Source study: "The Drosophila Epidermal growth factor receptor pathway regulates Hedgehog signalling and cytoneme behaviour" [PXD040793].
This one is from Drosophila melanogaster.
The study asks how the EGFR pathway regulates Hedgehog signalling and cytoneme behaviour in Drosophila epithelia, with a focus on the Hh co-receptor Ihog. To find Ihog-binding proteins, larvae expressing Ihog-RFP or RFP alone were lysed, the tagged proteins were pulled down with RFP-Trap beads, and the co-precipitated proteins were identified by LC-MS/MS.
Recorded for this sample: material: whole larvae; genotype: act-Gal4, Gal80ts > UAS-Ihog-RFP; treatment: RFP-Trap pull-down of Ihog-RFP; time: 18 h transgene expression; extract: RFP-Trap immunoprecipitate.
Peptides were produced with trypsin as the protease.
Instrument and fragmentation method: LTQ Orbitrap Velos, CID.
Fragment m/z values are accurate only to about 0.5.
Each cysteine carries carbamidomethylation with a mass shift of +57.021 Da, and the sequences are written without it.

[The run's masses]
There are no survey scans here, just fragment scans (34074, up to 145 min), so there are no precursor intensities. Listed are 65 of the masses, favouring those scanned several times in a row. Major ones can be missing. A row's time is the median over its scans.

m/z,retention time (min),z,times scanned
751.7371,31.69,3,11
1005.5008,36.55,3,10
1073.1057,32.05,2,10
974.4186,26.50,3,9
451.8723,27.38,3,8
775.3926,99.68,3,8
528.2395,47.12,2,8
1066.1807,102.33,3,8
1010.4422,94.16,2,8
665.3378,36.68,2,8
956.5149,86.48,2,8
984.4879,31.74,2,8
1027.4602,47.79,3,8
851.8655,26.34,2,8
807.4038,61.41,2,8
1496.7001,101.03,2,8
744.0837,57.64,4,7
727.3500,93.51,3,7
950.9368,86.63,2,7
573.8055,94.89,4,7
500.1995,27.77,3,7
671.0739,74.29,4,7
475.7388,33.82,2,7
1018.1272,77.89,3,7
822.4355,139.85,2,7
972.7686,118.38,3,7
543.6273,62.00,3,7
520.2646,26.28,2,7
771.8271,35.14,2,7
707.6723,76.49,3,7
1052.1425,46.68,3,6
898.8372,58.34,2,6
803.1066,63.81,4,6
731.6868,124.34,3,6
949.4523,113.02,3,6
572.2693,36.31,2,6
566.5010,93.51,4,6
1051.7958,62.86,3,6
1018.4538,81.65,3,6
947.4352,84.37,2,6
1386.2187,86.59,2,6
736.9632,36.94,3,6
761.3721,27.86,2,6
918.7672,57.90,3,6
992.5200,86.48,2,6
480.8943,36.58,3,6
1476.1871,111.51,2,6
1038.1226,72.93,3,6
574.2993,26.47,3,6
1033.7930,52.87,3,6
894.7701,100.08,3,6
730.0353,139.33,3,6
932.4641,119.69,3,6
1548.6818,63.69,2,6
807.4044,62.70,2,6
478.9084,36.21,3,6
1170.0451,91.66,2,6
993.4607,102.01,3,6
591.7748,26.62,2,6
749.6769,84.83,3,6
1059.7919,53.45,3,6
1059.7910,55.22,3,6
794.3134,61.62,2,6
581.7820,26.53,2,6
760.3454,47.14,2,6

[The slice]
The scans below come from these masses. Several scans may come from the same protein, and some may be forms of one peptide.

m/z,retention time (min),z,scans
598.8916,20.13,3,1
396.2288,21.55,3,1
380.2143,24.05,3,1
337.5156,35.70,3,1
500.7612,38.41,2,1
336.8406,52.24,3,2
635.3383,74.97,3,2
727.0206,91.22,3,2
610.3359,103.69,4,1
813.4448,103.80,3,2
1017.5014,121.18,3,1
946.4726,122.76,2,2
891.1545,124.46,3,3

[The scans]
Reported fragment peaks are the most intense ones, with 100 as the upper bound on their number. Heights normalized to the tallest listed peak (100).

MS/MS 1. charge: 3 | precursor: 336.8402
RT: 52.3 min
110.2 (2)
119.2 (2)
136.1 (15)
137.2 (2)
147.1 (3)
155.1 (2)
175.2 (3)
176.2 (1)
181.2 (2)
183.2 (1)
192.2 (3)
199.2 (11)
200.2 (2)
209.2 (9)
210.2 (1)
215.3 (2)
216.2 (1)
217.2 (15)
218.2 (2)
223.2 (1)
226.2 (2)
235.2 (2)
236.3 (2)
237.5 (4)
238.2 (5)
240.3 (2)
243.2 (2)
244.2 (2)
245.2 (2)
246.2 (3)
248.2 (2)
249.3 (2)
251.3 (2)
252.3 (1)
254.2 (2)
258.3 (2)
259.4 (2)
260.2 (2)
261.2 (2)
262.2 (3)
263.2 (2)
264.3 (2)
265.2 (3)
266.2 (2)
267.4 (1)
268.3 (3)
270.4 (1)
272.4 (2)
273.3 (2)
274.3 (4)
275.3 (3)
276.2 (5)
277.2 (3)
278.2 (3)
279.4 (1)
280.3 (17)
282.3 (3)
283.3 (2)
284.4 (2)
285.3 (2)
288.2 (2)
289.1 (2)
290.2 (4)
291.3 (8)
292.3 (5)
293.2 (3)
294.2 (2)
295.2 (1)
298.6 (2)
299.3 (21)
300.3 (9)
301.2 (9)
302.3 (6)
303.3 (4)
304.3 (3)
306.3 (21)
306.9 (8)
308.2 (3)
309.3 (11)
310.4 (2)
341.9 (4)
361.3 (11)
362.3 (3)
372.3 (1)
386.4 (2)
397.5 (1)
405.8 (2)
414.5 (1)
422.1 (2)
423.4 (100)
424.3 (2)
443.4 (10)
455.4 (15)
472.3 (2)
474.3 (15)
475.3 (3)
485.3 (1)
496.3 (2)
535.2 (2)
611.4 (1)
Top candidate: YYAHIWR, near certain
Protein: NADH dehydrogenase [ubiquinone] 1 alpha subcomplex subunit 9, mitochondrial (CG6020-RA, A0A024E3A5)
Peaks accounted for: 110.2 is immonium H, 136.1 is immonium Y, 175.2 is y1, 299.3 is a2, 306.3 is y4²⁺, 361.3 is y2, 362.3 is y2+i, 423.4 is y6²⁺, 474.3 is y3, 475.3 is y3+i, 535.2 is b4

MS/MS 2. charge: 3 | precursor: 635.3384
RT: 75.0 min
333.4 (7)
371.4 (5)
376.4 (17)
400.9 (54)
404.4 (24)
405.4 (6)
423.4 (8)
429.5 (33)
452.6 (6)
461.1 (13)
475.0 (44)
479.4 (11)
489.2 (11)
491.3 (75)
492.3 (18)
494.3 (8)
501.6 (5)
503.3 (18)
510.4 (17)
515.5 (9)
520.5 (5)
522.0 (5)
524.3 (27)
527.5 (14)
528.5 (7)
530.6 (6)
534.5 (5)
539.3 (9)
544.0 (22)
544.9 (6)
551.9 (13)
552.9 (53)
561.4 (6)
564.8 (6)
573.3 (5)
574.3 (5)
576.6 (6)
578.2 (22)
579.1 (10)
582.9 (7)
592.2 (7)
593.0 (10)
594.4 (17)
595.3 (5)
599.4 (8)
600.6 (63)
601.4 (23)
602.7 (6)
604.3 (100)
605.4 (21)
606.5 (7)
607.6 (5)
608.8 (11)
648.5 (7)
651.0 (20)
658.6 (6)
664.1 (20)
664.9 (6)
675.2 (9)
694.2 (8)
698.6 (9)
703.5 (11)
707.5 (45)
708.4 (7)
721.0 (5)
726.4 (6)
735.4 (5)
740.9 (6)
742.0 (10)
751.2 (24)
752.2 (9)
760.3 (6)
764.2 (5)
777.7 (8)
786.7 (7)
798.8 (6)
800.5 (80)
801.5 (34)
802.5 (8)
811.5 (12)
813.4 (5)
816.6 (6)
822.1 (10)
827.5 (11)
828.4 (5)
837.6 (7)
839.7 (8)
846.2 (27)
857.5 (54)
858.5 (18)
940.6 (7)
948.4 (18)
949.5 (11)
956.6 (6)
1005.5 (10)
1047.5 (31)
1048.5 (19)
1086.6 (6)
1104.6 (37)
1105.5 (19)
Top candidate: VNAGHVPGTDVGPVISAASR, near certain
Protein: Probable methylmalonate-semialdehyde/malonate-semialdehyde dehydrogenase [acylating], mitochondrial (CG17896, Q7KW39)
Peaks accounted for: 400.9 is y8²⁺, 404.4 is y4, 405.4 is y4+i, 429.5 is y9²⁺, 475.0 is b10²⁺, 491.3 is y5, 492.3 is y5+i, 524.3 is b11²⁺, 544.0 is b12-H2O²⁺, 552.9 is b12²⁺, 578.2 is b6, 579.1 is b6+i, 604.3 is y6, 605.4 is y6+i, 651.0 is b14²⁺, 664.1 is y14²⁺, 675.2 is b7, 703.5 is y7, 707.5 is b15²⁺, 742.0 is b16-H2O²⁺, 751.2 is b16²⁺, 800.5 is y8, 801.5 is y8+i, 822.1 is b18²⁺, 846.2 is y18²⁺, 857.5 is y9, 858.5 is y9+i, 948.4 is b10, 949.5 is b10+i, 956.6 is y10, 1047.5 is b11, 1048.5 is b11+i, 1104.6 is b12, 1105.5 is b12+i

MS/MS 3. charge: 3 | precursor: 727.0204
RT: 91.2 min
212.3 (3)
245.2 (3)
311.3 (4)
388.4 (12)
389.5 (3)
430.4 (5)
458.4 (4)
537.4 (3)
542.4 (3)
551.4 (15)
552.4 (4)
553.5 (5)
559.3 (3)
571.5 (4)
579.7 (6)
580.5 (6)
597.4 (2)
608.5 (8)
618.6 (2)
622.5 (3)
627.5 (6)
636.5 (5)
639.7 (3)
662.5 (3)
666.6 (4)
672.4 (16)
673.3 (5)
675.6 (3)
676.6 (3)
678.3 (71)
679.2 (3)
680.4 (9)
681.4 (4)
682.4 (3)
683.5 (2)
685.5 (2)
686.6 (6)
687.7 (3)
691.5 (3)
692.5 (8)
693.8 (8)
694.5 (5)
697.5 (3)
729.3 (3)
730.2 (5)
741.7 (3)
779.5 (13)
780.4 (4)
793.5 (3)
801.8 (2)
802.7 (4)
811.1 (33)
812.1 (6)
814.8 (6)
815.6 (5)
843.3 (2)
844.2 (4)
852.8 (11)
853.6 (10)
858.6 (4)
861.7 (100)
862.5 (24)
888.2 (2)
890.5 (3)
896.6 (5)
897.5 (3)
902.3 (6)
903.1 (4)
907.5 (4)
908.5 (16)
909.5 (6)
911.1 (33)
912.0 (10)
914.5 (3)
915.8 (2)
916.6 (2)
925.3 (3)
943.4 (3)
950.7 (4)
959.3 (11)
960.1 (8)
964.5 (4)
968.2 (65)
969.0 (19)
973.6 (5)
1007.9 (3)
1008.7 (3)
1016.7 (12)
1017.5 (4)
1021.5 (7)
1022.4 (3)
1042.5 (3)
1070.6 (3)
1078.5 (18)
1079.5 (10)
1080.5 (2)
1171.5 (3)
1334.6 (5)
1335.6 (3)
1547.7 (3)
Top candidate: FPNVTYAGNHGLEVEYPSGK, near certain
Protein: Trehalose 6-phosphate phosphatase (Tppl, Q9VM18)
Peaks accounted for: 245.2 is b2, 388.4 is y4, 389.5 is y4+i, 458.4 is b4, 551.4 is y5, 552.4 is y5+i, 559.3 is b5, 636.5 is b12²⁺, 678.3 is y19³⁺, 680.4 is y6, 681.4 is y6+i, 693.8 is y13²⁺, 779.5 is y7, 780.4 is y7+i, 793.5 is b7, 811.1 is y15²⁺, 852.8 is y16-H2O²⁺ or y16-NH3²⁺, 861.7 is y16²⁺, 890.5 is y8-H2O, 896.6 is b16²⁺, 908.5 is y8, 909.5 is y8+i, 911.1 is y17²⁺, 959.3 is y18-H2O²⁺ or y18-NH3²⁺, 964.5 is b9, 968.2 is y18²⁺, 1016.7 is y19²⁺, 1021.5 is y9, 1022.4 is y9+i, 1078.5 is y10, 1079.5 is y10+i

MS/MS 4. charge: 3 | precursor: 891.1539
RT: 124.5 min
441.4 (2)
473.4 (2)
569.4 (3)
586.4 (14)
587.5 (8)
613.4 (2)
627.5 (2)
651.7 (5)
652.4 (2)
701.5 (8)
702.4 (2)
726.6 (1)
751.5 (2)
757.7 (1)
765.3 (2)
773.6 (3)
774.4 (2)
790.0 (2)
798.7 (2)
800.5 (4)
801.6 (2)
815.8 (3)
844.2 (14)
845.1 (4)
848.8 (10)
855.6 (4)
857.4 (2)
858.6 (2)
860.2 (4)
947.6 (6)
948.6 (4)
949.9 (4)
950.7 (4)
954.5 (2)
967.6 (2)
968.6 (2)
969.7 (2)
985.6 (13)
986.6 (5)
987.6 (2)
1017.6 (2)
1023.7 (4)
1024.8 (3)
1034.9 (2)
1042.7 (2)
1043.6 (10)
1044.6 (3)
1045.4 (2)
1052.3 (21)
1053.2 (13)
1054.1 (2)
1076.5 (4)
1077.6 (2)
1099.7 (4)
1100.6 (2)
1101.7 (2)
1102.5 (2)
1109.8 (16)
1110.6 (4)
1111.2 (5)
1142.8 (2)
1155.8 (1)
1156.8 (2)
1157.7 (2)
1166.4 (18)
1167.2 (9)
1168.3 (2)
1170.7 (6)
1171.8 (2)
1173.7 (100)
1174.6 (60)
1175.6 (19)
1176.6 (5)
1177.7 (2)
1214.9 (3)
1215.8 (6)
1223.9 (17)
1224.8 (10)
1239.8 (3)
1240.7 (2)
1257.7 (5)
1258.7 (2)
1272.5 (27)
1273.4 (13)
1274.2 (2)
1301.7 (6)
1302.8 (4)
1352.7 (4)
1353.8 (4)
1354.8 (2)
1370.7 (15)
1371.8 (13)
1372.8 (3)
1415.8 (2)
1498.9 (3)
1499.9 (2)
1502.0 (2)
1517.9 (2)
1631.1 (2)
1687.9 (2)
Top candidate: KPDIDGFLVGGASLKPEFVDIINAR, near certain
Protein: Triosephosphate isomerase (Tpi, P29613)
Peaks accounted for: 473.4 is y4, 586.4 is y5, 701.5 is y6, 702.4 is y6+i, 800.5 is y7, 801.6 is y7+i, 844.2 is y16²⁺, 848.8 is y24³⁺, 947.6 is y8, 948.6 is y8+i, 985.6 is b9, 986.6 is b9+i, 1023.7 is y19²⁺, 1042.7 is b10, 1052.3 is y20²⁺, 1076.5 is y9, 1077.6 is y9+i, 1099.7 is b11, 1100.6 is b11+i, 1109.8 is y21²⁺, 1156.8 is b22²⁺, 1166.4 is y22²⁺, 1170.7 is b12, 1171.8 is b12+i, 1173.7 is y10, 1174.6 is y10+i, 1223.9 is y23²⁺, 1257.7 is b13, 1258.7 is b13+i, 1272.5 is y24²⁺, 1301.7 is y11, 1302.8 is y11+i, 1370.7 is b14, 1371.8 is b14+i, 1498.9 is b15, 1499.9 is b15+i

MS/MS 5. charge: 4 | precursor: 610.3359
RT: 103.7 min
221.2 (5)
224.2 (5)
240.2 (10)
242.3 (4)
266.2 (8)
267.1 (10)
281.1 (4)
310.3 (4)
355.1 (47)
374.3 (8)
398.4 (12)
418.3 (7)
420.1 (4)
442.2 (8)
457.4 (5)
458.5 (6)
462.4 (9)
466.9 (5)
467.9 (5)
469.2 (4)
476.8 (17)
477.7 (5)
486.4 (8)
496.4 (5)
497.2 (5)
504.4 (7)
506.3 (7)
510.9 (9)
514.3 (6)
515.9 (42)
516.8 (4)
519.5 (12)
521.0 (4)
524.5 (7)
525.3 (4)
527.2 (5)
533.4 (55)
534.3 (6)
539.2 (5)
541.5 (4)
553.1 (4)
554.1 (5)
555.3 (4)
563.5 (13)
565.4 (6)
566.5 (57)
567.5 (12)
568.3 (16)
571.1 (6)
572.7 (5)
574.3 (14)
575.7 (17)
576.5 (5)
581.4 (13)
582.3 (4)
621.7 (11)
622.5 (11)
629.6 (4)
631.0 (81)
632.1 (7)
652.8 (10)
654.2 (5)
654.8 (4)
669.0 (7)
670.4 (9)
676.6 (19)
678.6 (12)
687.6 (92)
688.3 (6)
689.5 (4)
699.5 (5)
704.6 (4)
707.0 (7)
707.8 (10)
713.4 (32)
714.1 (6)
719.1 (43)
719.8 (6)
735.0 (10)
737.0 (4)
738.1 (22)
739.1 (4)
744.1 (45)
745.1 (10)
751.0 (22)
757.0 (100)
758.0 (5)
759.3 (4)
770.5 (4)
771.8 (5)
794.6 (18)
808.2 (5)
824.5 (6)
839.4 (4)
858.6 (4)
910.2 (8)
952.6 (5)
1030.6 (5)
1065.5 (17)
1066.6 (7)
Top candidate: GLIQAHGFQLIETPYALEGKPR, near certain
Protein: Trehalose 6-phosphate phosphatase (Tppl, Q9VM18)
Peaks accounted for: 266.2 is b3-H2O, 457.4 is y4, 476.8 is b9²⁺, 515.9 is y9²⁺, 533.4 is b10²⁺, 566.5 is y10²⁺, 568.3 is y5-H2O, 631.0 is y11²⁺, 652.8 is y17³⁺, 676.6 is y18³⁺, 687.6 is y12²⁺, 699.5 is y6, 719.1 is y19³⁺, 735.0 is y13-H2O²⁺, 744.1 is y13²⁺, 757.0 is y20³⁺, 770.5 is y7, 794.6 is y21³⁺, 824.5 is b8, 952.6 is b9, 1030.6 is y9, 1065.5 is b10, 1066.6 is b10+i

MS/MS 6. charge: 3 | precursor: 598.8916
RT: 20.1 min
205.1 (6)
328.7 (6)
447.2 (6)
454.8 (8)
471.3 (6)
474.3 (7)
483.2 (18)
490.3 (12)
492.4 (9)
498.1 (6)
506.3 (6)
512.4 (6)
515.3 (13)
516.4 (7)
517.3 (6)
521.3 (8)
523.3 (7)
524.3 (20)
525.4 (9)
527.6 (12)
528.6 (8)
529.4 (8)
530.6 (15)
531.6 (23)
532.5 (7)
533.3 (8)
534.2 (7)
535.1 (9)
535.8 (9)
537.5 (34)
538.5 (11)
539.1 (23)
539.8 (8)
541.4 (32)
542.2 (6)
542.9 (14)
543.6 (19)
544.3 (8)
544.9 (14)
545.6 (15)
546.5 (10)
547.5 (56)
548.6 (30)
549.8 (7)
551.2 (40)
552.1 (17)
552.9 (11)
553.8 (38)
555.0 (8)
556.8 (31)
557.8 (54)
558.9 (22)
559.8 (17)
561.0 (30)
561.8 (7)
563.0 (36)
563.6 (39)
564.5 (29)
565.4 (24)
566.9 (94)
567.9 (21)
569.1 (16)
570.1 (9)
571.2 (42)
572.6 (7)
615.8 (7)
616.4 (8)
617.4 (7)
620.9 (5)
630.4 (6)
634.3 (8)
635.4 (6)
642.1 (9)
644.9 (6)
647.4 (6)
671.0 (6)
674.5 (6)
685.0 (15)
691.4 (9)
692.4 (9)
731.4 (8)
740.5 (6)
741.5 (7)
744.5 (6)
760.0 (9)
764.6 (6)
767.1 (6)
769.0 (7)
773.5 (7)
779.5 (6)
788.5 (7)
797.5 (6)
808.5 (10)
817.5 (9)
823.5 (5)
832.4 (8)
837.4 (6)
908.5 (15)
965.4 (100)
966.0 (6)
Top candidate: no peptide assigned

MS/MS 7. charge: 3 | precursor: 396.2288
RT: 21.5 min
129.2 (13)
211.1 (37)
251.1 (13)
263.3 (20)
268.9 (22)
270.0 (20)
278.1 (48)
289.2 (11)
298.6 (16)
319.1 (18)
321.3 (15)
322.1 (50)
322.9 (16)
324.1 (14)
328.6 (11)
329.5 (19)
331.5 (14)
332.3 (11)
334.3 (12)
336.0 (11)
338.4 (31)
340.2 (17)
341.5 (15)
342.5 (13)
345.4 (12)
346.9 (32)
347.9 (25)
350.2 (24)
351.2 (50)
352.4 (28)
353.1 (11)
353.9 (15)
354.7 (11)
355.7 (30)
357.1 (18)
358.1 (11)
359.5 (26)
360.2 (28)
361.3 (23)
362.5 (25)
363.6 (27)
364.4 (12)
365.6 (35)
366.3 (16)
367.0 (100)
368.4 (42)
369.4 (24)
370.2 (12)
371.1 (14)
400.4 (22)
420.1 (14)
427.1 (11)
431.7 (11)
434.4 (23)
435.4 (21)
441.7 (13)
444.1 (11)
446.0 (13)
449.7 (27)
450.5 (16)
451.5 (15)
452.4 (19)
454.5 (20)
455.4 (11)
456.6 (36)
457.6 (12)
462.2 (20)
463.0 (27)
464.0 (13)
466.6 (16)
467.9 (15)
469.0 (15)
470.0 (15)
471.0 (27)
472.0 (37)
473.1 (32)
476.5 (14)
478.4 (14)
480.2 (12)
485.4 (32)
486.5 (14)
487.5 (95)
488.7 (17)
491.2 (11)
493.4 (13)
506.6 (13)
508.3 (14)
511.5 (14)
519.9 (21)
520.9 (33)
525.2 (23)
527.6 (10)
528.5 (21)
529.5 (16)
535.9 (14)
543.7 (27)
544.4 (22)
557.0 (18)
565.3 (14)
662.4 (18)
Top candidate: HNISPLHVAAK, very likely
Protein: Ankyrin 2, isoform U (Ank2, M9MRX4)
Peaks accounted for: 263.3 is y5²⁺, 289.2 is y3, 368.4 is y7²⁺, 400.4 is b7²⁺, 452.4 is b4, 485.4 is b9²⁺, 520.9 is b10²⁺, 525.2 is y5 or y10²⁺, 662.4 is b6

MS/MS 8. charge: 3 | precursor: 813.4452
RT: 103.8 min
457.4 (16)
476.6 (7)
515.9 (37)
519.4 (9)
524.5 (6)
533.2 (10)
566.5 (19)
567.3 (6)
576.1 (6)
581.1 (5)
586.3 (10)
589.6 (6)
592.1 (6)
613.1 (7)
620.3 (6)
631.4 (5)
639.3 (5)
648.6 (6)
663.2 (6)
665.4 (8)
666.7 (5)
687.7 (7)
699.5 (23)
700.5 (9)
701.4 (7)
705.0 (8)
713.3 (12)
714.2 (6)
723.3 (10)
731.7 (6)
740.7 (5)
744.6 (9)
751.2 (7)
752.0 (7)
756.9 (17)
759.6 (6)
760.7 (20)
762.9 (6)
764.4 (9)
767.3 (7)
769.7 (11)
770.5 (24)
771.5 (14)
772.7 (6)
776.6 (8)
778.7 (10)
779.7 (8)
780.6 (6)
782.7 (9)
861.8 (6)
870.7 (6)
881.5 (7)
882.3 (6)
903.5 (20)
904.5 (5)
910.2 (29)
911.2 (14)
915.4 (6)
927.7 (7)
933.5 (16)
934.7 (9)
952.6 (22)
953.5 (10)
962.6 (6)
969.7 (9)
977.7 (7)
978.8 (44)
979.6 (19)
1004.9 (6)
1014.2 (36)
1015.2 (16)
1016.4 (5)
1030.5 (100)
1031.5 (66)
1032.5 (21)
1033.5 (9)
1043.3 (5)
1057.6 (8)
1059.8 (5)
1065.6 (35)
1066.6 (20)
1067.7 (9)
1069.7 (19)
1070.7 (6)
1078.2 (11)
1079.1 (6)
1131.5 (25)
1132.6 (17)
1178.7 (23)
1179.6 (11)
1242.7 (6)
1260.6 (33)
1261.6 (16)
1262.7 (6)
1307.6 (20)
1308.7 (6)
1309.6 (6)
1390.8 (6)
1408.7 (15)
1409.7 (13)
The same neutral mass as scan 5, in a different charge state and at about the same time. Recurring here: that scan's b10, y4, y6, y7, y9, y9²⁺, y10²⁺ and y20³⁺.
Top candidate: GLIQAHGFQLIETPYALEGKPR, near certain
Protein: Trehalose 6-phosphate phosphatase (Tppl, Q9VM18)
Peaks accounted for: 457.4 is y4, 515.9 is y9²⁺, 533.2 is b10²⁺ or y14-H2O³⁺, 566.5 is y10²⁺, 586.3 is y5, 620.3 is b6, 699.5 is y6, 700.5 is y6+i, 705.0 is b13²⁺, 723.3 is b20³⁺, 756.9 is y20³⁺, 770.5 is y7, 771.5 is y7+i, 870.7 is b16²⁺, 881.5 is y15²⁺, 910.2 is y16²⁺, 933.5 is y8, 934.7 is y8+i, 952.6 is b9, 953.5 is b9+i, 978.8 is y17²⁺, 1014.2 is y18²⁺, 1030.5 is y9, 1031.5 is y9+i, 1065.6 is b10, 1066.6 is b10+i, 1078.2 is y19²⁺, 1131.5 is y10, 1178.7 is b11, 1179.6 is b11+i, 1260.6 is y11, 1261.6 is y11+i, 1307.6 is b12, 1308.7 is b12+i, 1390.8 is b13-H2O, 1408.7 is b13, 1409.7 is b13+i

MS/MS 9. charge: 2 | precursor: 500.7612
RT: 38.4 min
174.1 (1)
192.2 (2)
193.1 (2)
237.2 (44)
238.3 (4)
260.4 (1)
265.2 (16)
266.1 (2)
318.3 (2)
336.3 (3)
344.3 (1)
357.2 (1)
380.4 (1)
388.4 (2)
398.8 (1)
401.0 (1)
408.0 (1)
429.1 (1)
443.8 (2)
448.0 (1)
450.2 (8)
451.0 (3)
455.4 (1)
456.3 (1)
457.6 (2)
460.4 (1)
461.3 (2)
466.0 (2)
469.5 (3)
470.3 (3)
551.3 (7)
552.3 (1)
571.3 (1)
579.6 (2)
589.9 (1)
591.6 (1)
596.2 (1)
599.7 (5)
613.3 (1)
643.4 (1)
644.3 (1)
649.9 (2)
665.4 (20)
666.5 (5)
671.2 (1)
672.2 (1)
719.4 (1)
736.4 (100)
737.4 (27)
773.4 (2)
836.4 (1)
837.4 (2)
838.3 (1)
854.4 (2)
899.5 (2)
Top candidate: TYANYQIK, near certain
Protein: Trehalose 6-phosphate phosphatase (Tppl, Q9VM18)
Peaks accounted for: 237.2 is a2, 265.2 is b2, 336.3 is b3, 450.2 is b4, 551.3 is y4, 552.3 is y4+i, 665.4 is y5, 666.5 is y5+i, 736.4 is y6, 737.4 is y6+i, 837.4 is b7-NH3, 838.3 is b7-NH3+i

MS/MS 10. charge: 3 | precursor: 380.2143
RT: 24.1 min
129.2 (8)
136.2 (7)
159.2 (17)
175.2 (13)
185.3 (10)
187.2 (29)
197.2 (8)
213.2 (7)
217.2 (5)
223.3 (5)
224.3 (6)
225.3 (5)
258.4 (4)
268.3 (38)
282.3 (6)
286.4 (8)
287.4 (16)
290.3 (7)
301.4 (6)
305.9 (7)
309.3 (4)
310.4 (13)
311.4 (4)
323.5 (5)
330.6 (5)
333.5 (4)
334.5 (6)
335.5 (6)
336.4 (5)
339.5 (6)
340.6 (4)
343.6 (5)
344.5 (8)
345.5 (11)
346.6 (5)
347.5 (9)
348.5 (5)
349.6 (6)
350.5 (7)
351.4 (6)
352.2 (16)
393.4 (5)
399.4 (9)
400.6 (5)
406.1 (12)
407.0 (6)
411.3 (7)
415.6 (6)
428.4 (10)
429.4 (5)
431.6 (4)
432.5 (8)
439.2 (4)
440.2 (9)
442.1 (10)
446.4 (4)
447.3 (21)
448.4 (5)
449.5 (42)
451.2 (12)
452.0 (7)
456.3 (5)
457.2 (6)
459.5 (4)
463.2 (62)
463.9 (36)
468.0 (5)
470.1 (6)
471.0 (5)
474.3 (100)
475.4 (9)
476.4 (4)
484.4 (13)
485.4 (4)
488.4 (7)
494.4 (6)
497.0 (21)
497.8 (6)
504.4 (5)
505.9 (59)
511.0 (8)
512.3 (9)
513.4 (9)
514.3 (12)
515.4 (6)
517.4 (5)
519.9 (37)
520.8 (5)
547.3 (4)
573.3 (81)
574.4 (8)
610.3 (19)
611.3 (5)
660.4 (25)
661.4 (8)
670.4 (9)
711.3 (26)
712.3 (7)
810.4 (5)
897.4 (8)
Top candidate: KISVTYHYK, near certain
Protein: Trehalose 6-phosphate phosphatase (Tppl, Q9VM18)
Peaks accounted for: 129.2 is y1-H2O, 136.2 is immonium Y, 310.4 is y2, 406.1 is y6²⁺, 428.4 is b4, 447.3 is y3, 448.4 is y3+i, 449.5 is y7²⁺, 497.0 is b8²⁺ or y8-H2O²⁺, 505.9 is y8²⁺, 610.3 is y4, 611.3 is y4+i, 711.3 is y5, 712.3 is y5+i, 810.4 is y6, 897.4 is y7

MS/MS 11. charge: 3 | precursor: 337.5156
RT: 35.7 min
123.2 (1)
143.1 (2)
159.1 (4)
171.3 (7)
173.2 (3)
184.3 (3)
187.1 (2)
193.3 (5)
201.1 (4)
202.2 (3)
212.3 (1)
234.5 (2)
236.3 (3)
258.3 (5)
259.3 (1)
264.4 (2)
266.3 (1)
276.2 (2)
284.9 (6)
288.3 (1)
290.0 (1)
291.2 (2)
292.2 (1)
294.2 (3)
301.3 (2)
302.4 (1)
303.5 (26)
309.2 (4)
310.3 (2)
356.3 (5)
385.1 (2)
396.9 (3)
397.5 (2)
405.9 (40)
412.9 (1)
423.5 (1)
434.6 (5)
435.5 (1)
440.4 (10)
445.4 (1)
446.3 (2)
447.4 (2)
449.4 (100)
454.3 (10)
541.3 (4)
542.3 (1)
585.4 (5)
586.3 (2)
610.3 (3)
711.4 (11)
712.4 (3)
Relative to scan 10, the neutral mass is about 128.10 Da lighter. The peaks in common include that scan's y4, y5, y6²⁺ and y7²⁺.
Top candidate: ISVTYHYK, near certain
Protein: Trehalose 6-phosphate phosphatase (Tppl, Q9VM18)
Peaks accounted for: 173.2 is a2, 356.3 is y5²⁺, 405.9 is y6²⁺, 440.4 is y7-H2O²⁺, 449.4 is y7²⁺, 610.3 is y4, 711.4 is y5, 712.4 is y5+i

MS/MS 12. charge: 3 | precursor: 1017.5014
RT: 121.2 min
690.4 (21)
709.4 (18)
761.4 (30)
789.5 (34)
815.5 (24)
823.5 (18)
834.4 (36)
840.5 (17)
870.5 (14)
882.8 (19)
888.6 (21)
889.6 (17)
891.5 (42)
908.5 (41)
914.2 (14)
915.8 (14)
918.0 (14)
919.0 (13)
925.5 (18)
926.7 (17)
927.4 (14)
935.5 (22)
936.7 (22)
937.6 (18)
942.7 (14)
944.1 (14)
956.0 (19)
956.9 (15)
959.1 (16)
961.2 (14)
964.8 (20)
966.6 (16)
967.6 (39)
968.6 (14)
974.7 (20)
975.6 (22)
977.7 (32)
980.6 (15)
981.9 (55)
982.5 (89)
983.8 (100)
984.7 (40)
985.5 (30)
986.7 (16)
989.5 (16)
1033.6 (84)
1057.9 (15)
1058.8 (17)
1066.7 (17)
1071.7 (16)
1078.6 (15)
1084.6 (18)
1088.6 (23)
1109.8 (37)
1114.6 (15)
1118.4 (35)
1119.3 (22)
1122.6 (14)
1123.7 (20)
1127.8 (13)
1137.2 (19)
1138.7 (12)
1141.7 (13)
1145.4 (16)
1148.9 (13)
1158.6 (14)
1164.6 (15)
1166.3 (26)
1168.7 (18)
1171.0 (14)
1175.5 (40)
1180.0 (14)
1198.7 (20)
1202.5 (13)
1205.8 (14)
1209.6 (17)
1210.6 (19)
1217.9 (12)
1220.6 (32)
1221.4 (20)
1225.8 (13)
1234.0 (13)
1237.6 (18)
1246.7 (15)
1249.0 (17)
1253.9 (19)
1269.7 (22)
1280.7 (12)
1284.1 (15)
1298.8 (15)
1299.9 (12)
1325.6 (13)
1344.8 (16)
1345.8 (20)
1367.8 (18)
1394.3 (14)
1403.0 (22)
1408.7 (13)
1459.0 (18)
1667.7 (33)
Top candidate: ADTLDDAIGIVNANPYGNGTAVFTTNGAAAR, very likely
Protein: Probable methylmalonate-semialdehyde/malonate-semialdehyde dehydrogenase [acylating], mitochondrial (CG17896, Q7KW39)
Peaks accounted for: 761.4 is y8, 834.4 is y17²⁺, 891.5 is y18²⁺, 908.5 is y9, 927.4 is y19²⁺ or b19-H2O²⁺, 983.8 is y20²⁺, 1033.6 is y21²⁺, 1078.6 is y11, 1084.6 is b11, 1118.4 is y23²⁺, 1175.5 is y24²⁺, 1198.7 is b12, 1210.6 is y25²⁺, 1246.7 is b25²⁺, 1269.7 is b13, 1325.6 is y27²⁺, 1367.8 is b28²⁺, 1667.7 is y17

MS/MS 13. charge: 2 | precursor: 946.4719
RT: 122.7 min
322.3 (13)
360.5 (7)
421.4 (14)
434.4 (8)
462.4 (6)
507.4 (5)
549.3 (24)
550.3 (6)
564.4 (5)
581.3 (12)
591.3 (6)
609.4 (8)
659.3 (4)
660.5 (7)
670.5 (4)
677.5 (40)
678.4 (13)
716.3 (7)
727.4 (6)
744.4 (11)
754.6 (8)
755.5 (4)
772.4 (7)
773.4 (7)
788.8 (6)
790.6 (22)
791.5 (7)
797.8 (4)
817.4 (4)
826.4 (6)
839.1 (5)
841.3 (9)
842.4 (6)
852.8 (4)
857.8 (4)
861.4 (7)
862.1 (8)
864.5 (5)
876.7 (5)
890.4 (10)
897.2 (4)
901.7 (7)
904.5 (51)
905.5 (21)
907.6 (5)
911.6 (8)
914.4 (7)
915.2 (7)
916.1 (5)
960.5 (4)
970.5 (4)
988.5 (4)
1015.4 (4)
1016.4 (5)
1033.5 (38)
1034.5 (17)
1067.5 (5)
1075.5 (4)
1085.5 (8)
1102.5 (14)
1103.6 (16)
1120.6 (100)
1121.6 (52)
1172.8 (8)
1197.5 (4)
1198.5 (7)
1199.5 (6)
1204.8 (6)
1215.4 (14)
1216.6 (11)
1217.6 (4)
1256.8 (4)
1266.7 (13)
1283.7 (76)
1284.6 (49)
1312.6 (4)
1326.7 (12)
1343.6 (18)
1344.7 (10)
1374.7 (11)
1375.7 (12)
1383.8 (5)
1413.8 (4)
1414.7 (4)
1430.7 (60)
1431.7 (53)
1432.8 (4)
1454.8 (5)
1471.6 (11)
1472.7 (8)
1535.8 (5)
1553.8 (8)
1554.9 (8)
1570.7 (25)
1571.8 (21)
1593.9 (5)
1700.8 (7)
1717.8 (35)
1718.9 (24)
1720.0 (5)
Top candidate: GLAGYFYSENLQQVFR, near certain
Protein: Succinate-semialdehyde dehydrogenase (Ssadh, Q9VBP6)
Peaks accounted for: 322.3 is y2, 421.4 is y3, 549.3 is y4, 550.3 is y4+i, 581.3 is a6, 591.3 is b6-H2O, 609.4 is b6, 659.3 is y5-H2O, 677.5 is y5, 678.4 is y5+i, 744.4 is a7, 790.6 is y6, 791.5 is y6+i, 841.3 is b8-H2O, 861.4 is y14²⁺, 904.5 is y7, 905.5 is y7+i, 970.5 is b9-H2O, 988.5 is b9, 1033.5 is y8, 1034.5 is y8+i, 1085.5 is b10-NH3, 1102.5 is b10, 1103.6 is y9-NH3, 1120.6 is y9, 1121.6 is y9+i, 1197.5 is b11-H2O, 1198.5 is b11-NH3, 1199.5 is b11-NH3+i, 1215.4 is b11, 1216.6 is b11+i, 1266.7 is y10-NH3, 1283.7 is y10, 1284.6 is y10+i, 1326.7 is b12-NH3, 1343.6 is b12, 1344.7 is b12+i, 1413.8 is y11-NH3, 1414.7 is y11-NH3+i, 1430.7 is y11, 1431.7 is y11+i, 1471.6 is b13, 1472.7 is b13+i, 1553.8 is b14-NH3, 1554.9 is b14-NH3+i, 1570.7 is b14, 1571.8 is b14+i, 1593.9 is y12, 1700.8 is b15-NH3, 1717.8 is b15, 1718.9 is b15+i

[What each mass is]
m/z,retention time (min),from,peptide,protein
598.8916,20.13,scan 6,unknown,-
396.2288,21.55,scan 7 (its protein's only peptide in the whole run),HNISPLHVAAK,Ank2 (rests on one peptide)
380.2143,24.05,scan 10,KISVTYHYK,Tppl
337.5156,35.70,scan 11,ISVTYHYK,Tppl
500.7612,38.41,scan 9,TYANYQIK,Tppl
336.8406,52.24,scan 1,YYAHIWR,"NADH dehydrogenase [ubiquinone] 1 alpha subcomplex subunit 9, mitochondrial (A0A024E3A5)"
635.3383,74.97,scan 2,VNAGHVPGTDVGPVISAASR,CG17896
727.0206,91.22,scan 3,FPNVTYAGNHGLEVEYPSGK,Tppl
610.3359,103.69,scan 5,GLIQAHGFQLIETPYALEGKPR,Tppl
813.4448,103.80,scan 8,GLIQAHGFQLIETPYALEGKPR,Tppl
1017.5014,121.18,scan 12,ADTLDDAIGIVNANPYGNGTAVFTTNGAAAR,CG17896
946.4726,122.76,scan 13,GLAGYFYSENLQQVFR,Ssadh
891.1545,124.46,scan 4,KPDIDGFLVGGASLKPEFVDIINAR,Tpi

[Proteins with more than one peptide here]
- Scans 2 and 12: 2 peptides of Probable methylmalonate-semialdehyde/malonate-semialdehyde dehydrogenase [acylating], mitochondrial (CG17896, Q7KW39). These scans cover residues 331-350 and 414-444 of its 520 residues.
- Scans 3, 5, 8, 9, 10 and 11: 5 peptides of Trehalose 6-phosphate phosphatase (Tppl, Q9VM18). These scans cover residues 87-106, 142-150, 166-187 and 247-254 of its 276 residues.